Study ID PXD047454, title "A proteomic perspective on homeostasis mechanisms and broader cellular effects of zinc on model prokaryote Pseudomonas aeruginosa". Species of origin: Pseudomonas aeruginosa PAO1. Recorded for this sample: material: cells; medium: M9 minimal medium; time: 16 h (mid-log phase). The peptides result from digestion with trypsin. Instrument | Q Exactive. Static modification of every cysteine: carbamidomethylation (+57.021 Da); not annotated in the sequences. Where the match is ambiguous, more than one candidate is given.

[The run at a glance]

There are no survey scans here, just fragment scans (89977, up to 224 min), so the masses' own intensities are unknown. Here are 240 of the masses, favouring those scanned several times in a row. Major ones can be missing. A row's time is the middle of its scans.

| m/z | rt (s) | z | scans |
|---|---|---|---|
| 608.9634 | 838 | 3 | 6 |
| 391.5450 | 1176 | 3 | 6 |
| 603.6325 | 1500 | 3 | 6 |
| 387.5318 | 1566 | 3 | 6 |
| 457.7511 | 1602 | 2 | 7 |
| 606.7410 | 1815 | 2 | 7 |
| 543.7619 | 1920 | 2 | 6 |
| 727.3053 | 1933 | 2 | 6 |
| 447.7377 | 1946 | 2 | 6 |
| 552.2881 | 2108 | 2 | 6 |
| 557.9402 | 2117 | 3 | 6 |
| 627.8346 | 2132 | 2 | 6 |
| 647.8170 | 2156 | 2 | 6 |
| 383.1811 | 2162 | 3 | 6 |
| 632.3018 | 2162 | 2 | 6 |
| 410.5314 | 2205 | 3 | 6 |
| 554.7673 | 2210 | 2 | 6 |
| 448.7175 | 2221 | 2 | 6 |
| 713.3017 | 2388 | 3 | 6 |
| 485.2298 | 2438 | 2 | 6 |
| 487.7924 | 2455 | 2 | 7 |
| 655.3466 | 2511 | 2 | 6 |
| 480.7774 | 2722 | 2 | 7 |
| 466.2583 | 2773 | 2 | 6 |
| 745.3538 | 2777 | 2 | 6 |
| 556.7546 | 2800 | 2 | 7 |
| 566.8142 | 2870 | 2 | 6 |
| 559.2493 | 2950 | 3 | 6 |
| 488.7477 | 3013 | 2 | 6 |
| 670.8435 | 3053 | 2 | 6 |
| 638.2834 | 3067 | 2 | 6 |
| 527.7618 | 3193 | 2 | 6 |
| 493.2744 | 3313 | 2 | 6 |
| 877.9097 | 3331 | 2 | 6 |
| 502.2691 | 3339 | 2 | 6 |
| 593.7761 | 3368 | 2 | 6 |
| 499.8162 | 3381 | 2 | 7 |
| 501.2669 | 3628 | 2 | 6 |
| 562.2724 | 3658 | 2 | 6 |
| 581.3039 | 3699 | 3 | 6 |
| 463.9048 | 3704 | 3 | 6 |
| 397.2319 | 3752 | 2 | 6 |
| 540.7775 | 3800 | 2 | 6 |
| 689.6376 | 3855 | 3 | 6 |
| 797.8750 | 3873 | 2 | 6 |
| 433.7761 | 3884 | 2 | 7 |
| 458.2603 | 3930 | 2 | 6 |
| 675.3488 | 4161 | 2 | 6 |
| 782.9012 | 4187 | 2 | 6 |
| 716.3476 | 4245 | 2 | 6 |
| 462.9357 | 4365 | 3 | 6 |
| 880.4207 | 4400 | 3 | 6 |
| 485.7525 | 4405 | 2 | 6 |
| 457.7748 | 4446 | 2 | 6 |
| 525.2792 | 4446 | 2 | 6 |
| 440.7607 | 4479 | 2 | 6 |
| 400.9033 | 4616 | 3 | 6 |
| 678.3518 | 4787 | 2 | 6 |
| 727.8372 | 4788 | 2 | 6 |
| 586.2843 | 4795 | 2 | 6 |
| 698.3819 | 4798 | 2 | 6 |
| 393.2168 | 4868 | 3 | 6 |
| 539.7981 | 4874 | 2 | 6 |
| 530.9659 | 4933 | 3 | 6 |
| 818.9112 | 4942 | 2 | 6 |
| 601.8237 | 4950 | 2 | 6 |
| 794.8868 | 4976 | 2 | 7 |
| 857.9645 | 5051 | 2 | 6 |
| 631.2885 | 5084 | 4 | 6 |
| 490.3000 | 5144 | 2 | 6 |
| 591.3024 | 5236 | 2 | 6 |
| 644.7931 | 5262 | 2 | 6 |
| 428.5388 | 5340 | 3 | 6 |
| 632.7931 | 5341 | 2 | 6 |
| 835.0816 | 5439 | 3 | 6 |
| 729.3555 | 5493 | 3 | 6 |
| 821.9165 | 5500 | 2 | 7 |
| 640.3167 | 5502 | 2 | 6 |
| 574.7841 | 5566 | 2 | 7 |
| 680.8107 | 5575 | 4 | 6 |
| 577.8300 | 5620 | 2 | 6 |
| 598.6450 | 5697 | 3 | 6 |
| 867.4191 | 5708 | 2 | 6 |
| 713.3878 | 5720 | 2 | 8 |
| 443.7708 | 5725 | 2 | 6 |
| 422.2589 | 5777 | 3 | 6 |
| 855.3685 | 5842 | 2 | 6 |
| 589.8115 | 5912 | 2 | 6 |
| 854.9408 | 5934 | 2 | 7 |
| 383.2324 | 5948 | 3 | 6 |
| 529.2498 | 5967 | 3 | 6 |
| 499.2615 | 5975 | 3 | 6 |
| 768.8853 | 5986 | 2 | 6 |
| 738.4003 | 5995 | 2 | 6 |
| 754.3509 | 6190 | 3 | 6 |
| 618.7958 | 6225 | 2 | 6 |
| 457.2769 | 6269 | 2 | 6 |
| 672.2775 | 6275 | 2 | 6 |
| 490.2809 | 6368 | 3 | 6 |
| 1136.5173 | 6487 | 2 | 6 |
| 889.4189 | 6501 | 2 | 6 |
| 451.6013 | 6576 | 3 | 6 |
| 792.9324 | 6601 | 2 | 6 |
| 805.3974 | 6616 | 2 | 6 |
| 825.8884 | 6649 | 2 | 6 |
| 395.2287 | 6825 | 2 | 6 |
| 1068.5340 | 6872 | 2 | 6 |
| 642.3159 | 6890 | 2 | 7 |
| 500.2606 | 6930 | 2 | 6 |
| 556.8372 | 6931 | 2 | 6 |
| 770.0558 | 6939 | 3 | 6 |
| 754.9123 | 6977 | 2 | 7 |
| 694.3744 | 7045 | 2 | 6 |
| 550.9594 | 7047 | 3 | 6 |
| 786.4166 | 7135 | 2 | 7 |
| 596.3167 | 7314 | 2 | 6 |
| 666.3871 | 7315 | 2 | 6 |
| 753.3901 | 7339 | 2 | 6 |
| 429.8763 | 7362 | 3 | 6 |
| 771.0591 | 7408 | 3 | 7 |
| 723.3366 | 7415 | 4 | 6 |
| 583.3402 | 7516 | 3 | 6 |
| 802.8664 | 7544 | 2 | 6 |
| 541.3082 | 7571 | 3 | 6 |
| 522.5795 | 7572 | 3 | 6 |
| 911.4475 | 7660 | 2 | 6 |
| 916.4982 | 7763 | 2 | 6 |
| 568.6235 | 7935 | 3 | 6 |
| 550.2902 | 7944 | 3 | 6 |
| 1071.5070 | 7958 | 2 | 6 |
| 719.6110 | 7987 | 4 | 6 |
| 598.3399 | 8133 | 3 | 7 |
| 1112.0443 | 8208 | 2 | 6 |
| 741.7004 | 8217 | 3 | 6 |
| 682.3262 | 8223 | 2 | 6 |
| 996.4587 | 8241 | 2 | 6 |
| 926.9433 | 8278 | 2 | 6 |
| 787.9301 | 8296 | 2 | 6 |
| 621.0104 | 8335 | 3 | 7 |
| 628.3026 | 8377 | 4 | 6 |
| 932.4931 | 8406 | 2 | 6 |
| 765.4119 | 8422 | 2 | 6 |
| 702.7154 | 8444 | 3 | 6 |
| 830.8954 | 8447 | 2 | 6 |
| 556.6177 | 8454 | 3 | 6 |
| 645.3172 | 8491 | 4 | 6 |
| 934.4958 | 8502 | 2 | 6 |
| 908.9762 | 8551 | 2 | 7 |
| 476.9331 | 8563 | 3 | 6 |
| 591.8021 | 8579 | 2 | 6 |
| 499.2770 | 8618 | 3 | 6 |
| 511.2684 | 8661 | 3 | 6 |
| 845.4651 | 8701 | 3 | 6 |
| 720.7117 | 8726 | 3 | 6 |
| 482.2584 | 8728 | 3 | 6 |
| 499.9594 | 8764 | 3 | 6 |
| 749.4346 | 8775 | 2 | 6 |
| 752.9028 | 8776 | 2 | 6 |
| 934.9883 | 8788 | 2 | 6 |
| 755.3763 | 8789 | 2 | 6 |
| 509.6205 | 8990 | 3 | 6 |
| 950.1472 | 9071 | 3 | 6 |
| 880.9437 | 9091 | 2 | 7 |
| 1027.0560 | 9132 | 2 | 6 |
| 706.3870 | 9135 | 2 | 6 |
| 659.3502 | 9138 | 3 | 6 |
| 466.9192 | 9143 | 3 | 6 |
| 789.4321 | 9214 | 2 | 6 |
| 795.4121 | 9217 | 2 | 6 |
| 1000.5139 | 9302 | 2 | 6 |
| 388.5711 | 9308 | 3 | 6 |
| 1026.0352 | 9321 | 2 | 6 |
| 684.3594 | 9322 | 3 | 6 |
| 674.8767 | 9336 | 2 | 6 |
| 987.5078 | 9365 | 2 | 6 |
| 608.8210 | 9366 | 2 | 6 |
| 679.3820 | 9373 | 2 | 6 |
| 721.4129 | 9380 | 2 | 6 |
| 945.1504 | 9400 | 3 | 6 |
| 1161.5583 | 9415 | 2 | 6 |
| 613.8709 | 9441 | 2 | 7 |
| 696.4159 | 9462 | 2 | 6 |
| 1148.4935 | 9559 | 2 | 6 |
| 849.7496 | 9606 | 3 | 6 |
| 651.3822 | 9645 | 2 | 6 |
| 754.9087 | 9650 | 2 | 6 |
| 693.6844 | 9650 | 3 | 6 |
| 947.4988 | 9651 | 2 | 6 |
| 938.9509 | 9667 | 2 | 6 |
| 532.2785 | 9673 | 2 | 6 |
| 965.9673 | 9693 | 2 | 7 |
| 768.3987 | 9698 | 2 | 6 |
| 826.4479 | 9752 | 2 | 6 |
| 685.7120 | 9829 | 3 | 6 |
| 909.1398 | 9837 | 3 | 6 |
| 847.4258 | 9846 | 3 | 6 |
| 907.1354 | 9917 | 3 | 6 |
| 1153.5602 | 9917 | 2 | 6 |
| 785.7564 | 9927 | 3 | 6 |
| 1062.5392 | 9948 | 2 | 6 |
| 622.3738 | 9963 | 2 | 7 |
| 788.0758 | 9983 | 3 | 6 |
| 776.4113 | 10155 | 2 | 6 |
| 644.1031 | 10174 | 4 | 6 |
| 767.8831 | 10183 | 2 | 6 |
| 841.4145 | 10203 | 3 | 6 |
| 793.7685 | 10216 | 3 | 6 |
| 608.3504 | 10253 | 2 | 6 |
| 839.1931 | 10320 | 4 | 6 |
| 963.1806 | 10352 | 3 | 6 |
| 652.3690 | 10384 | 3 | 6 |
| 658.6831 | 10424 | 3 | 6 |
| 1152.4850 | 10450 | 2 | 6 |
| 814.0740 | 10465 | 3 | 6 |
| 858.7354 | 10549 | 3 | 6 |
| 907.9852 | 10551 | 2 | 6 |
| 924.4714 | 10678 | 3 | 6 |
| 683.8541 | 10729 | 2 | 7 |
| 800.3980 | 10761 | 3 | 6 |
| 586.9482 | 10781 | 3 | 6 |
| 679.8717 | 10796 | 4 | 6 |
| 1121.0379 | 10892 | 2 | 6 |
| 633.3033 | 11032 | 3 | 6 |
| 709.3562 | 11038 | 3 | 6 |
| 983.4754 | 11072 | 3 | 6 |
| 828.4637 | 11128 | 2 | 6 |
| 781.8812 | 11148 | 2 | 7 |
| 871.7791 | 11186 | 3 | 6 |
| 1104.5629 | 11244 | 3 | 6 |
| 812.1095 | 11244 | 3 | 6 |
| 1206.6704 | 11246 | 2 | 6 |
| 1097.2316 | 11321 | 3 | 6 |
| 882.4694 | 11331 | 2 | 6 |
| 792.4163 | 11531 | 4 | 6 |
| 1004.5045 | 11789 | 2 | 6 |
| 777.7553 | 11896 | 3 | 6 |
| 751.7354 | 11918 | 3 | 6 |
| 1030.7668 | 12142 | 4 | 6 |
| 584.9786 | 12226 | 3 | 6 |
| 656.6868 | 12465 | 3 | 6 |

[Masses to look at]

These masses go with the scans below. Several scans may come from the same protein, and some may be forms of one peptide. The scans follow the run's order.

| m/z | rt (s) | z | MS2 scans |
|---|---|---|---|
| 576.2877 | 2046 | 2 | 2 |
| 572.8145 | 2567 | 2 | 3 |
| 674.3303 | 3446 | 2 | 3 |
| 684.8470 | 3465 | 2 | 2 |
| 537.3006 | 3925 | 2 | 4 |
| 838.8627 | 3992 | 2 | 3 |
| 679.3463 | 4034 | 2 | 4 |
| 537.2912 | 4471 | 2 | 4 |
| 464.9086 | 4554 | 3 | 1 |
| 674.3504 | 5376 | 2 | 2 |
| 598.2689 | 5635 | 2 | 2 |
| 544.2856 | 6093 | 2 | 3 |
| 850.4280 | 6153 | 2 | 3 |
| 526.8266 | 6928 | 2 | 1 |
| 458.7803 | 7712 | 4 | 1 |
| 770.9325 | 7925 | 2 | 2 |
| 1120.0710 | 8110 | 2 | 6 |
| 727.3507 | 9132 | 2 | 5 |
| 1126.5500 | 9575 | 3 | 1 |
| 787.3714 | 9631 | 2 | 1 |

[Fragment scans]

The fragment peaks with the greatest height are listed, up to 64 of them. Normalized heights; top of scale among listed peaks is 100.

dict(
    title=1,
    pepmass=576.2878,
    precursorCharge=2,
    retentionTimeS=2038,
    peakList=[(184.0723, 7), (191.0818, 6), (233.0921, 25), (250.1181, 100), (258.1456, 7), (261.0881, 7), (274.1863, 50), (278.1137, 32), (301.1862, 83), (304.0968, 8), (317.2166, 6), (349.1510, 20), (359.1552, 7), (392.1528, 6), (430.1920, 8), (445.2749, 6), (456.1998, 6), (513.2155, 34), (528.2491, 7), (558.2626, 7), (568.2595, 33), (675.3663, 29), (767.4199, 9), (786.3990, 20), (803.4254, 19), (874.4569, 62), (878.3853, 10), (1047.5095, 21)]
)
Best candidate: NYAQTEQAVK
Estimated confidence: 99%
Protein: Lipopolysaccharide export system protein LptC (lptC, Q9HVV8)
Peak labels:
- a2, 250.1181
- b2-NH3, 261.0881
- b2, 278.1137
- y3, 317.2166
- b3, 349.1510
- QTE internal, 359.1552
- AQTE internal, 430.1920
- y4, 445.2749
- y6, 675.3663
- y7-NH3, 786.3990
- y7, 803.4254
- y8, 874.4569

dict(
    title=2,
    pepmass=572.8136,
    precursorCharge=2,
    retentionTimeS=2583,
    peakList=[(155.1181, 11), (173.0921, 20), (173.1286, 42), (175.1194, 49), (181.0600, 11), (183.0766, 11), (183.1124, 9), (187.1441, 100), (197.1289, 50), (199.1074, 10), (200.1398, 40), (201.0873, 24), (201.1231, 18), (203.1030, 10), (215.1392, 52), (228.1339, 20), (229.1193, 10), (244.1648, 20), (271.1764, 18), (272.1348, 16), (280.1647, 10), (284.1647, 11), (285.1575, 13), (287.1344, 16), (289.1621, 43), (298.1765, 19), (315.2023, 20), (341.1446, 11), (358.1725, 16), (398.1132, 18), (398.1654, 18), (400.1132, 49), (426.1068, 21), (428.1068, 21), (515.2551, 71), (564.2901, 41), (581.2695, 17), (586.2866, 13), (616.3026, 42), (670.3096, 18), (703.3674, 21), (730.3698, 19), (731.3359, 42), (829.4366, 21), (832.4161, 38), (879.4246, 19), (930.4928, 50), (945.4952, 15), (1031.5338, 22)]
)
Best candidate: ITTVENTAAKP
Estimated confidence: 99%
Protein: Biopolymer transporter ExbD (PA2982, Q9HZM2)
Peak labels:
- a2, 187.1441
- b2-H2O, 197.1289
- b2, 215.1392
- y2, 244.1648
- AAK internal, 271.1764
- NTA internal, 287.1344
- b3-H2O, 298.1765
- y3, 315.2023
- NTAA internal, 358.1725
- y7, 730.3698
- y8, 829.4366
- y9, 930.4928
- y10, 1031.5338

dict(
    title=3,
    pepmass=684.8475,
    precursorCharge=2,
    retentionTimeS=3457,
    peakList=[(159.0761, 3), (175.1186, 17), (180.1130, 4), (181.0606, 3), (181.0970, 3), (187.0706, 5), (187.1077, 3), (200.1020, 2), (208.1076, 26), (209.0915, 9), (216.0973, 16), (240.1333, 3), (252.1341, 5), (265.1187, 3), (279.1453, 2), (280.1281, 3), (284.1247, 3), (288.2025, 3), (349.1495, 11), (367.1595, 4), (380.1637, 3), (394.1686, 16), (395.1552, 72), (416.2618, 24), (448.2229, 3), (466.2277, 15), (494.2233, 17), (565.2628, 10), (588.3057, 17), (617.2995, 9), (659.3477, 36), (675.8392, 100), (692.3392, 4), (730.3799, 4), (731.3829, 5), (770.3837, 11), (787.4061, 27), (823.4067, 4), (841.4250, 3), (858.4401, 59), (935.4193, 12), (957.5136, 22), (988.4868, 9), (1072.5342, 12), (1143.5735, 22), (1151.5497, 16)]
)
Best candidate: QPADVAQAGDQIR
Estimated confidence: 99%
Protein: Penicillin-binding protein 1A (mrcA, Q07806)
Peak labels:
- AD-CO internal, 159.0761
- y1, 175.1186
- AD internal, 187.0706
- AQ internal, 200.1020
- b2-H2O, 208.1076
- b2-NH3, 209.0915
- b3-H2O, 279.1453
- b3-NH3, 280.1281
- PAD internal, 284.1247
- y2, 288.2025
- b4-H2O, 394.1686
- b4-NH3, 395.1552
- y3, 416.2618
- b5-NH3, 494.2233
- b6-NH3, 565.2628
- y5, 588.3057
- y6, 659.3477
- parent-H2O++, 675.8392
- b7-H2O, 692.3392
- y7-NH3, 770.3837
- y7, 787.4061
- y8-NH3, 841.4250
- y8, 858.4401
- b10-H2O, 935.4193
- y9, 957.5136
- y10, 1072.5342
- y11, 1143.5735

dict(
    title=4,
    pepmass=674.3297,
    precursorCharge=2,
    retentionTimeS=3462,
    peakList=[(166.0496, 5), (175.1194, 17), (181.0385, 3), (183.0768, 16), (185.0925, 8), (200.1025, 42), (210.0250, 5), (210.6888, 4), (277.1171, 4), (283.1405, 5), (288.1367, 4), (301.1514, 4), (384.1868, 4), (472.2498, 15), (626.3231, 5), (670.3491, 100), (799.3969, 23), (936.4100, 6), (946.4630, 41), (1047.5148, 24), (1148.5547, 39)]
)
Best candidate: AQTTFEPTPAER
Estimated confidence: 99%
Protein: Penicillin-binding protein 1A (mrcA, Q07806)
Peak labels:
- y1, 175.1194
- b2-NH3, 183.0768
- b2, 200.1025
- FE internal, 277.1171
- b3-H2O, 283.1405
- b3, 301.1514
- b4-H2O, 384.1868
- y4, 472.2498
- y6, 670.3491
- y7, 799.3969
- y8, 946.4630
- y9, 1047.5148
- y10, 1148.5547

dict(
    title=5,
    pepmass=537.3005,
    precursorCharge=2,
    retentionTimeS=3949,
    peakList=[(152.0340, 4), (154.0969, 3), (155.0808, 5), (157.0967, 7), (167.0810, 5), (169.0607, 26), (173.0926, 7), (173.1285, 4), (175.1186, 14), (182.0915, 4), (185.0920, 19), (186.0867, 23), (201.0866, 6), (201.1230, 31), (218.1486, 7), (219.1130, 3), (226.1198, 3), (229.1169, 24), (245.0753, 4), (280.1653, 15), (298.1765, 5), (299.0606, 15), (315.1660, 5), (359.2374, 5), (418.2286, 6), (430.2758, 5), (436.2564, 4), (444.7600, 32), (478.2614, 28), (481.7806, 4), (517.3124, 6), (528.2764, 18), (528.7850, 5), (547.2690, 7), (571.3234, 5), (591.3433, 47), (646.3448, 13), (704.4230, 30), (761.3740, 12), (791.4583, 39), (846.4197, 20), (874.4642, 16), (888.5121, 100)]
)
Best candidate: GQPSILTTTR
Estimated confidence: 99%
Protein: Lipopolysaccharide export system protein LptC (lptC, Q9HVV8)
Peak labels:
- PS-CO internal, 157.0967
- PS-H2O internal, 167.0810
- b2-NH3, 169.0607
- SI-CO internal, 173.1285
- y1, 175.1186
- PS internal, 185.0920
- b2, 186.0867
- SI internal, 201.1230
- QP internal, 226.1198
- PSI-H2O internal, 280.1653
- PSI internal, 298.1765
- y8++, 444.7600
- y4, 478.2614
- parent-NH3++, 528.7850
- y5, 591.3433
- y6, 704.4230
- y7, 791.4583
- y8, 888.5121

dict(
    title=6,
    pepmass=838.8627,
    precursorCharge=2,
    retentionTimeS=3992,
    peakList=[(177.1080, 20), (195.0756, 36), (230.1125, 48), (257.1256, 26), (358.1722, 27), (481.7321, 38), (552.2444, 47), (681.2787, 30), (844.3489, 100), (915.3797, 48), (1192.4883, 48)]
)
Best candidate: TQQQFEAYEGCTSK
Estimated confidence: 90%
Protein: Lipoprotein (PA1641, Q9I384)
Peak labels:
- b2, 230.1125
- QQ internal, 257.1256
- b3, 358.1722
- y5, 552.2444
- y6, 681.2787
- y7, 844.3489
- y8, 915.3797

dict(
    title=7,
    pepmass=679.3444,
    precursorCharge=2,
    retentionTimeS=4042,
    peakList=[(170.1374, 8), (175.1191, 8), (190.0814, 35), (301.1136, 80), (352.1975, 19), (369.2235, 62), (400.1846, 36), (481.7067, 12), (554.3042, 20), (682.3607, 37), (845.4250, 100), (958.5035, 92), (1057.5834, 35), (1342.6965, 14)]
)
Best candidate: DGQVLYQANPPR
Estimated confidence: 99%
Protein: Penicillin-binding protein 1A (mrcA, Q07806)
Peak labels:
- y1, 175.1191
- b3, 301.1136
- y3-NH3, 352.1975
- y3, 369.2235
- b4, 400.1846
- y5, 554.3042
- y6, 682.3607
- y7, 845.4250
- y8, 958.5035
- y9, 1057.5834

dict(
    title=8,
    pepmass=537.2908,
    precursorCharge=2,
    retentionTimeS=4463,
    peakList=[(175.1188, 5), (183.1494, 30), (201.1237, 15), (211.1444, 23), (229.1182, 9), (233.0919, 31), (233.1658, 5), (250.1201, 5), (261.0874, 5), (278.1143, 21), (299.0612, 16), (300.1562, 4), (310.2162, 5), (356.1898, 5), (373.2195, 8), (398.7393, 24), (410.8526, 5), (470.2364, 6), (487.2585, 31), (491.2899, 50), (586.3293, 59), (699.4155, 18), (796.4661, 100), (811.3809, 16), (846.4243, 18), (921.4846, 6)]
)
Best candidate: YNPLVNPTR
Estimated confidence: 99%
Protein: Penicillin-binding protein 1A (mrcA, Q07806)
Peak labels:
- y1, 175.1188
- PL-CO internal, 183.1494
- PL internal, 211.1444
- a2, 250.1201
- b2-NH3, 261.0874
- b2, 278.1143
- y3-NH3, 356.1898
- y3, 373.2195
- y7++, 398.7393
- b4-H2O, 470.2364
- y4, 487.2585
- y5, 586.3293
- y6, 699.4155
- y7, 796.4661

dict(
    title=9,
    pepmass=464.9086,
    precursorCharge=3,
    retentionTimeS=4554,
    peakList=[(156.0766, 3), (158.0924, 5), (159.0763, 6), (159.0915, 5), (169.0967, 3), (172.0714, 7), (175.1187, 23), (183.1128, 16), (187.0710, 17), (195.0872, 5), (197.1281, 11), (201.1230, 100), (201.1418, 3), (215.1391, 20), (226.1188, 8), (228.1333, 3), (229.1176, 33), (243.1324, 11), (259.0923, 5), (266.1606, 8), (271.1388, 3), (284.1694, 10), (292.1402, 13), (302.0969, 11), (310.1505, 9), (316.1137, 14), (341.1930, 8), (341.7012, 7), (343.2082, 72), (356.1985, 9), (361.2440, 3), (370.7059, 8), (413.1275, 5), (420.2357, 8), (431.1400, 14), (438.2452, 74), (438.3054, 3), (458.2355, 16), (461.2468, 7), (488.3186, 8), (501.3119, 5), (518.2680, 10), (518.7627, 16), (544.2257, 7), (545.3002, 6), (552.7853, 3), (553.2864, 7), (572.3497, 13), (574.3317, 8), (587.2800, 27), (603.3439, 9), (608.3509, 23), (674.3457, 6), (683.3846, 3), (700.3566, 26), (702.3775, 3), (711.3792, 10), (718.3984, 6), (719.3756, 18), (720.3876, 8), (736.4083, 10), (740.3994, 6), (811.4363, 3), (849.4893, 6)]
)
Best candidate: LDGEEIQGLPGHK
Estimated confidence: 90%
Peak labels:
- a2, 201.1230
- b2, 229.1176
- y2-H2O, 266.1606
- y2, 284.1694
- PGH internal, 292.1402
- DGE internal, 302.0969
- GEE internal, 316.1137
- y3, 341.1930
- y4-H2O, 420.2357
- DGEE internal, 431.1400
- y4, 438.2452
- b5, 544.2257
- y6, 608.3509
- y7-NH3, 719.3756
- y7, 736.4083
- y8, 849.4893
Apparently also in the isolation window: DLLEDPAR, charge 2, m/z 464.74; its peaks: y1 175.1187, y3 343.2082, y4 458.2355, y5 587.2800, y6 700.3566

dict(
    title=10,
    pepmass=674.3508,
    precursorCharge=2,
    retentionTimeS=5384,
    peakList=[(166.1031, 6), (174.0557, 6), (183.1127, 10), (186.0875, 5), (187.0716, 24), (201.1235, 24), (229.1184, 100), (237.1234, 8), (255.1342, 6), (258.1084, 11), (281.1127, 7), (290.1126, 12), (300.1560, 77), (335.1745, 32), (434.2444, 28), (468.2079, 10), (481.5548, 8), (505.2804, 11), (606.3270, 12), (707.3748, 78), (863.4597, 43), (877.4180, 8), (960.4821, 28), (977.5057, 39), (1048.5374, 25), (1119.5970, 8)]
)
Best candidate: IDAANGVTTAVGMK
Estimated confidence: 99%
Protein: Lipopolysaccharide export system protein LptC (lptC, Q9HVV8)
Peak labels:
- AN internal, 186.0875
- DA internal, 187.0716
- a2, 201.1235
- b2, 229.1184
- DAA internal, 258.1084
- b3, 300.1560
- y3, 335.1745
- y4, 434.2444
- b5-NH3, 468.2079
- y5, 505.2804
- y6, 606.3270
- y7, 707.3748
- y9, 863.4597
- y10-NH3, 960.4821
- y10, 977.5057
- y11, 1048.5374

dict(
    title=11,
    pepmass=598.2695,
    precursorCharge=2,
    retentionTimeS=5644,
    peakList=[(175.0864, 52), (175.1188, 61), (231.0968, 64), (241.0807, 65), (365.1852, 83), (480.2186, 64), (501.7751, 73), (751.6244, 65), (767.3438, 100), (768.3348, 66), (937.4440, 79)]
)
Best candidate: EEAVTWDSMK
Estimated confidence: 90%
Protein: Penicillin-binding protein 1A (mrcA, Q07806)
Peak labels:
- a2, 231.0968
- b2-H2O, 241.0807
- y3, 365.1852
- y4, 480.2186
- y6, 767.3438
- y8, 937.4440

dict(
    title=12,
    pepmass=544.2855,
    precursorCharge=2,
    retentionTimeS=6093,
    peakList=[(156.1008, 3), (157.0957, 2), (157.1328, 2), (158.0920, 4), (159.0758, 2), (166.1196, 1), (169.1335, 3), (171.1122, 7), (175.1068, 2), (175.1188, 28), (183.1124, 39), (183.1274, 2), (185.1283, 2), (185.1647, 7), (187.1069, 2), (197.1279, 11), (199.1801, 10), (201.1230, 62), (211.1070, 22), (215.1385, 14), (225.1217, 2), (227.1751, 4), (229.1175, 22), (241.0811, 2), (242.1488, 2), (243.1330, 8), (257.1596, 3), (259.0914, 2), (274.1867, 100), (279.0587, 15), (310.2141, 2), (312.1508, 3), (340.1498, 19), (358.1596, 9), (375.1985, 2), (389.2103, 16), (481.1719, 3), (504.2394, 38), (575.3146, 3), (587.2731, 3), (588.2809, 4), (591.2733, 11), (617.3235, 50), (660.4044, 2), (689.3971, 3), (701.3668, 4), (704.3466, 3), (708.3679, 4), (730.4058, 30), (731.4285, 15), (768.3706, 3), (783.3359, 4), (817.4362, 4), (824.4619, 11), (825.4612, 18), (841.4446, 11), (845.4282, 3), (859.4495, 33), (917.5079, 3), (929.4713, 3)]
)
Best candidate: EVELIDDVR
Estimated confidence: 99%
Protein: Lipopolysaccharide export system protein LptC (lptC, Q9HVV8)
Peak labels:
- y1-NH3, 158.0920
- y1, 175.1188
- LI-CO internal, 199.1801
- a2, 201.1230
- b2-H2O, 211.1070
- EL-CO internal, 215.1385
- EL-H2O internal, 225.1217
- LI internal, 227.1751
- b2, 229.1175
- EL internal, 243.1330
- y2-NH3, 257.1596
- y2, 274.1867
- b3-H2O, 340.1498
- b3, 358.1596
- y3, 389.2103
- y4, 504.2394
- y5, 617.3235
- y6, 730.4058
- y7-H2O, 841.4446
- y7, 859.4495

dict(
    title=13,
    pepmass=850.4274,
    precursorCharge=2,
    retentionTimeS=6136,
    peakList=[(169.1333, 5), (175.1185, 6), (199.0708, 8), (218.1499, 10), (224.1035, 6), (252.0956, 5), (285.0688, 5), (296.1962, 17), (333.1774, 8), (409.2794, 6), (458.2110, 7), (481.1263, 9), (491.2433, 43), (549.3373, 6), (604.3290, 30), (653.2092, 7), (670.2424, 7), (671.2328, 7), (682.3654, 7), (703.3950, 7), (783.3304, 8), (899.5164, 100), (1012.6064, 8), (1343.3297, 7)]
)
Best candidate: ESAGDNNLPVVISADAK
Estimated confidence: 90%
Protein: Biopolymer transporter ExbD (PA2982, Q9HZM2)
Peak labels:
- b2-H2O, 199.0708
- y2, 218.1499
- PVV internal, 296.1962
- y3, 333.1774
- LPVV internal, 409.2794
- y5, 491.2433
- y6, 604.3290
- b7-H2O, 670.2424
- b7-NH3, 671.2328
- y7, 703.3950
- b8-H2O, 783.3304
- y9, 899.5164
- y10, 1012.6064

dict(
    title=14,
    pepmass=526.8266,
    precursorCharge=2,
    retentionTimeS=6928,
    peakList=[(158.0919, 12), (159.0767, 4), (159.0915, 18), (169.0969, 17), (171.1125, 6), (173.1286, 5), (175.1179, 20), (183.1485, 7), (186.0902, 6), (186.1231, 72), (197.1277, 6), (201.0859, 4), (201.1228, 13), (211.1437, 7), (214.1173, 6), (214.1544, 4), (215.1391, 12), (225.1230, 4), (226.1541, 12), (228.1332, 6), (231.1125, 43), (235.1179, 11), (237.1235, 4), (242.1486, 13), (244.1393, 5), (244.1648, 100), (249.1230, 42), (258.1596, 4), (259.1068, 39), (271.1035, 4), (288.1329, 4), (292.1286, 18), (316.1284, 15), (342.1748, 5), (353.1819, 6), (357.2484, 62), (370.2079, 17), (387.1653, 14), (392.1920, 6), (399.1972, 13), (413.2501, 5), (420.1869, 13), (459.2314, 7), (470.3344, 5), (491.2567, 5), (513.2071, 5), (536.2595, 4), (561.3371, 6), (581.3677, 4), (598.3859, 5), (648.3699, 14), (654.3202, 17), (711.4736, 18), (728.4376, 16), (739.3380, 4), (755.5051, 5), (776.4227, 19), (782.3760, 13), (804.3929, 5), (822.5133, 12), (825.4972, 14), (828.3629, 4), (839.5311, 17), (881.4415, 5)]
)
Best candidate: NVQLQIPLK
Estimated confidence: 95%
Protein: Penicillin-binding protein 1A (mrcA, Q07806)
Peak labels:
- a2, 186.1231
- b2, 214.1173
- b3, 342.1748
- y3, 357.2484
- QLQ internal, 370.2079
- y4, 470.3344
- y5-NH3, 581.3677
- y5, 598.3859
- y6, 711.4736
- b7-NH3, 776.4227
- y7-NH3, 822.5133
- y7, 839.5311

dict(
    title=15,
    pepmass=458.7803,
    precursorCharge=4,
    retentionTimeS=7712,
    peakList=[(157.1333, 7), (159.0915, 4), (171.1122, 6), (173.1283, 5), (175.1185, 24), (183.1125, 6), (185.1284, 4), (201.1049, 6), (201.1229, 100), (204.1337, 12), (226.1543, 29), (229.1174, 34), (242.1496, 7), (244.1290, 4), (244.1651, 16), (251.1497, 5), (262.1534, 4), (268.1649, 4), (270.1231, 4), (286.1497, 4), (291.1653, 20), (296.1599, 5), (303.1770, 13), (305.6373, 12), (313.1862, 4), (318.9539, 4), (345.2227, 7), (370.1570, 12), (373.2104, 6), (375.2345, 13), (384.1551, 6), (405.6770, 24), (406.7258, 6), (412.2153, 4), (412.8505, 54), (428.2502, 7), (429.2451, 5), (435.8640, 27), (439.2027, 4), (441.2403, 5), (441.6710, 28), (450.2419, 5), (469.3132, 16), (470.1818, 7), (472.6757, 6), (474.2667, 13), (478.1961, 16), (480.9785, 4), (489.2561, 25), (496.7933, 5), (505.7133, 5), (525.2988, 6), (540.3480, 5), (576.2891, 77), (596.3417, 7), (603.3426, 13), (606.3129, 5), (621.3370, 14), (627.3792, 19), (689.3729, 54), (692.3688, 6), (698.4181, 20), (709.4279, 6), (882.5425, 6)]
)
Best candidate: AIKDPALLQALASAPKPK
Estimated confidence: 99%
Protein: Type VI secretion system sheath protein TssB1 (tssB1, Q9I749)
Peak labels:
- a2, 157.1333
- b2, 185.1284
- y2-H2O, 226.1543
- y2, 244.1651
- y11+++, 375.2345
- b4, 428.2502
- y4, 469.3132
- y10-H2O++, 496.7933
- b5, 525.2988
- y5, 540.3480
- b6, 596.3417
- y6, 627.3792
- y7, 698.4181
- b7, 709.4279
- y9, 882.5425
Apparently also in the isolation window: HILHEVTSPQAFEGLR, charge 4, m/z 459.25; its peaks: y1 175.1185, b2 251.1497, y3 345.2227, y4 474.2667, y5 621.3370, y6 692.3688

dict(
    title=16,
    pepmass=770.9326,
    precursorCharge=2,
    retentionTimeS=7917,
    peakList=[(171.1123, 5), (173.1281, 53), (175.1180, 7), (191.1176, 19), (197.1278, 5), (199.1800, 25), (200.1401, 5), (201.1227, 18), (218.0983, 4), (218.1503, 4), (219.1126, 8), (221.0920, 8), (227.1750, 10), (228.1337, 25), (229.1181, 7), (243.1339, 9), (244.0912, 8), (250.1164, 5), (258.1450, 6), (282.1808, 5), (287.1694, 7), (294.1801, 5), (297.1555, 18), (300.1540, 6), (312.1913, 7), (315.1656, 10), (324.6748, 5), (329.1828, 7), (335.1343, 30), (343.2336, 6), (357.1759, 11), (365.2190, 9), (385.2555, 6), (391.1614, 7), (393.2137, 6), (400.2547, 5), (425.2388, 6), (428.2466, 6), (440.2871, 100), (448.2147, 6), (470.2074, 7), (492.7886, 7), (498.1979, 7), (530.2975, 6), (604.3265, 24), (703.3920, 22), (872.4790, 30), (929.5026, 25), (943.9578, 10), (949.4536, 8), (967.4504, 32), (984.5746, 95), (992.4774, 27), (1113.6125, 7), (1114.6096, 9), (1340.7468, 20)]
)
Best candidate: SIGGLEPAIVTQVEK
Estimated confidence: 99%
Protein: Penicillin-binding protein 1A (mrcA, Q07806)
Peak labels:
- a2, 173.1281
- b2, 201.1227
- IGG internal, 228.1337
- b3, 258.1450
- PAI internal, 282.1808
- a4, 287.1694
- b4-H2O, 297.1555
- GLE internal, 300.1540
- b4, 315.1656
- VTQ internal, 329.1828
- QVE internal, 357.1759
- a5, 400.2547
- b5, 428.2466
- y9++, 492.7886
- y5, 604.3265
- y6, 703.3920
- y9, 984.5746
- y10, 1113.6125
- y10 iso1, 1114.6096
- y13, 1340.7468
Apparently also in the isolation window: YGNYIGGEFVPPVK, charge 2, m/z 770.39; its peaks: b2 221.0920, b3 335.1343, y3 343.2336, y4 440.2871, b4 498.1979, y9 929.5026

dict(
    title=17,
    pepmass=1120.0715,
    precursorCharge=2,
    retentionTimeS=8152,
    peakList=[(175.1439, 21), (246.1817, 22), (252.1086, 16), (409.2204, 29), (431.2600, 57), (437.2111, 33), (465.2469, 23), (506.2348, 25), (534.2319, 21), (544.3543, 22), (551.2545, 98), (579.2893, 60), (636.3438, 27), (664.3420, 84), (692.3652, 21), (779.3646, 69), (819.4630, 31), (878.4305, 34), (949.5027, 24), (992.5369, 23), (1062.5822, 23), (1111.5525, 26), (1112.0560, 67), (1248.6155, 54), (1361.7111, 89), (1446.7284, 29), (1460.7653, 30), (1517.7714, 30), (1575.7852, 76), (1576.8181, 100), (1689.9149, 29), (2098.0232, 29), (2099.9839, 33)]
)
Best candidate: LDQHPSTVGMVARVCLATGAR
Estimated confidence: 60%
Protein: Tyrosine recombinase XerD (xerD_5, A0A9P1W211), if the peptide is right
Peak labels:
- b7, 779.3646
- b8, 878.4305
- parent-NH3++, 1111.5525
- parent-NH3++ iso1, 1112.0560
- y13, 1361.7111
- y14, 1460.7653

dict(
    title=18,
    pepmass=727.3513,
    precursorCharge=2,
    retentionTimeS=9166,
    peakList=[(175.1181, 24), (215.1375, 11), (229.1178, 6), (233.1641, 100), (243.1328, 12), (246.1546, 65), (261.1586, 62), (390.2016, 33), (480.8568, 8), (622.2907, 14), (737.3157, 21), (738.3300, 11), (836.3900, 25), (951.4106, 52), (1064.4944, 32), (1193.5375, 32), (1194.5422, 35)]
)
Best candidate: FLEIDVDNFDAR
Estimated confidence: 99%
Protein: Type VI secretion system sheath protein TssB1 (tssB1, Q9I749)
Peak labels:
- y1, 175.1181
- LE-CO internal, 215.1375
- ID internal, 229.1178
- a2, 233.1641
- LE internal, 243.1328
- y2, 246.1546
- b2, 261.1586
- b3, 390.2016
- y5, 622.2907
- y6, 737.3157
- y7, 836.3900
- y8, 951.4106
- y9, 1064.4944
- y10, 1193.5375
- y10 iso1, 1194.5422

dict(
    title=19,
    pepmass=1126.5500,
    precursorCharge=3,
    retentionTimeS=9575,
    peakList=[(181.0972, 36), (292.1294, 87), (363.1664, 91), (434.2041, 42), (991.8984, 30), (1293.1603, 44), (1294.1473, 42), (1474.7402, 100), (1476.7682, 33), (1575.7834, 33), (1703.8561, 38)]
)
Best candidate: YQAAVEEPINASYHVQTPELNAPYIAEMAR with an M+2 precursor
Estimated confidence: 30%
Alternatives: YQAAIDEPINASYHVQTPELNAPYIAEMAR with an M+2 precursor - 30%
Protein: Penicillin-binding protein 1A (mrcA, Q07806), if the peptide is right
Peak labels for the leading candidate:
- b2, 292.1294
- b3, 363.1664
- b4, 434.2041
- y13, 1474.7402
- y14, 1575.7834
- y15, 1703.8561

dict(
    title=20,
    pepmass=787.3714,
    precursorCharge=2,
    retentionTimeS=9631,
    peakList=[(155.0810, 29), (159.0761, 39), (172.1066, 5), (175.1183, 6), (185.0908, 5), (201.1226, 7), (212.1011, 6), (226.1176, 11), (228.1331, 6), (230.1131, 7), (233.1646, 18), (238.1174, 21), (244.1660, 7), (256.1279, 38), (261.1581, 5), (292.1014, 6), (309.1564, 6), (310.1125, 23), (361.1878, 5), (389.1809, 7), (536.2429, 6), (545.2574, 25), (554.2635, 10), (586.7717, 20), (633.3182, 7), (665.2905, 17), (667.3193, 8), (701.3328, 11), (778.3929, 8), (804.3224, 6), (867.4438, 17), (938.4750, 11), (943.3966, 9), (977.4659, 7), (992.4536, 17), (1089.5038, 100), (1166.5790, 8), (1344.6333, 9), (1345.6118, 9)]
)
Best candidate: SAAPGTPGAYFEMFK
Estimated confidence: 90%
Protein: Penicillin-binding protein 1A (mrcA, Q07806)
Peak labels:
- PG internal, 155.0810
- b2, 159.0761
- b3-H2O, 212.1011
- APG internal, 226.1176
- b3, 230.1131
- PGT-H2O internal, 238.1174
- PGT internal, 256.1279
- b4-H2O, 309.1564
- PGAY internal, 389.1809
- y9++, 545.2574
- y4, 554.2635
- y10-H2O++, 586.7717
- PGAYFE internal, 665.2905
- y5, 701.3328
- y8, 992.4536
- y9, 1089.5038
- y12, 1344.6333

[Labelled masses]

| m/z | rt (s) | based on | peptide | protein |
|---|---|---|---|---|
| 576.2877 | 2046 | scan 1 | NYAQTEQAVK | lptC |
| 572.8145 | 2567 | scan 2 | ITTVENTAAKP | Biopolymer transporter ExbD (Q9HZM2) |
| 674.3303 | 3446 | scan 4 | AQTTFEPTPAER | mrcA |
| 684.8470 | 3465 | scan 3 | QPADVAQAGDQIR | mrcA |
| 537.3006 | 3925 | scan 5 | GQPSILTTTR | lptC |
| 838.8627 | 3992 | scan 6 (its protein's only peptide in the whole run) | TQQQFEAYEGCTSK | Lipoprotein (Q9I384) (rests on one peptide) |
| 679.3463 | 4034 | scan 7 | DGQVLYQANPPR | mrcA |
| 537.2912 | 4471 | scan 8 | YNPLVNPTR | mrcA |
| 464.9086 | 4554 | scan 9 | LDGEEIQGLPGHK | - |
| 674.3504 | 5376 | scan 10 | IDAANGVTTAVGMK | lptC |
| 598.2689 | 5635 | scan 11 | EEAVTWDSMK | mrcA |
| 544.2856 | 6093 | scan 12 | EVELIDDVR | lptC |
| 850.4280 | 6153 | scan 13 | ESAGDNNLPVVISADAK | Biopolymer transporter ExbD (Q9HZM2) |
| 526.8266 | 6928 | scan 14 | NVQLQIPLK | mrcA |
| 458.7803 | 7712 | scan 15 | AIKDPALLQALASAPKPK | tssB1 |
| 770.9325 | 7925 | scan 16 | SIGGLEPAIVTQVEK | mrcA |
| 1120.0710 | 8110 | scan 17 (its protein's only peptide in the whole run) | LDQHPSTVGMVARVCLATGAR (uncertain) | Tyrosine recombinase XerD (A0A9P1W211), if the peptide is right (rests on one peptide) |
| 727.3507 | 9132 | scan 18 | FLEIDVDNFDAR | tssB1 |
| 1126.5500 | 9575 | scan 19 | YQAAVEEPINASYHVQTPELNAPYIAEMAR with an M+2 precursor (only a guess) | mrcA, if the peptide is right |
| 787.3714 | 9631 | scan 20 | SAAPGTPGAYFEMFK | mrcA |

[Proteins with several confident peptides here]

- Scans 1, 5, 10 and 12: 4 peptides of Lipopolysaccharide export system protein LptC (lptC, Q9HVV8). These scans cover residues 113-121, 129-138 and 146-169 of its 190 residues.
- Scans 2 and 13: 2 peptides of Biopolymer transporter ExbD (PA2982, Q9HZM2). These scans cover residues 97-113 and 136-146 of its 146 residues.
- Scans 3, 4, 7, 8, 11, 14, 16 and 20: 8 peptides of Penicillin-binding protein 1A (mrcA, Q07806). These scans cover residues 41-49, 209-217, 340-354, 366-375, 392-404, 595-606, 647-658 and 776-790 of its 822 residues. Scan 19 may belong here too.
- Scans 15 and 18: 2 peptides of Type VI secretion system sheath protein TssB1 (tssB1, Q9I749). These scans cover residues 62-73 and 149-166 of its 172 residues.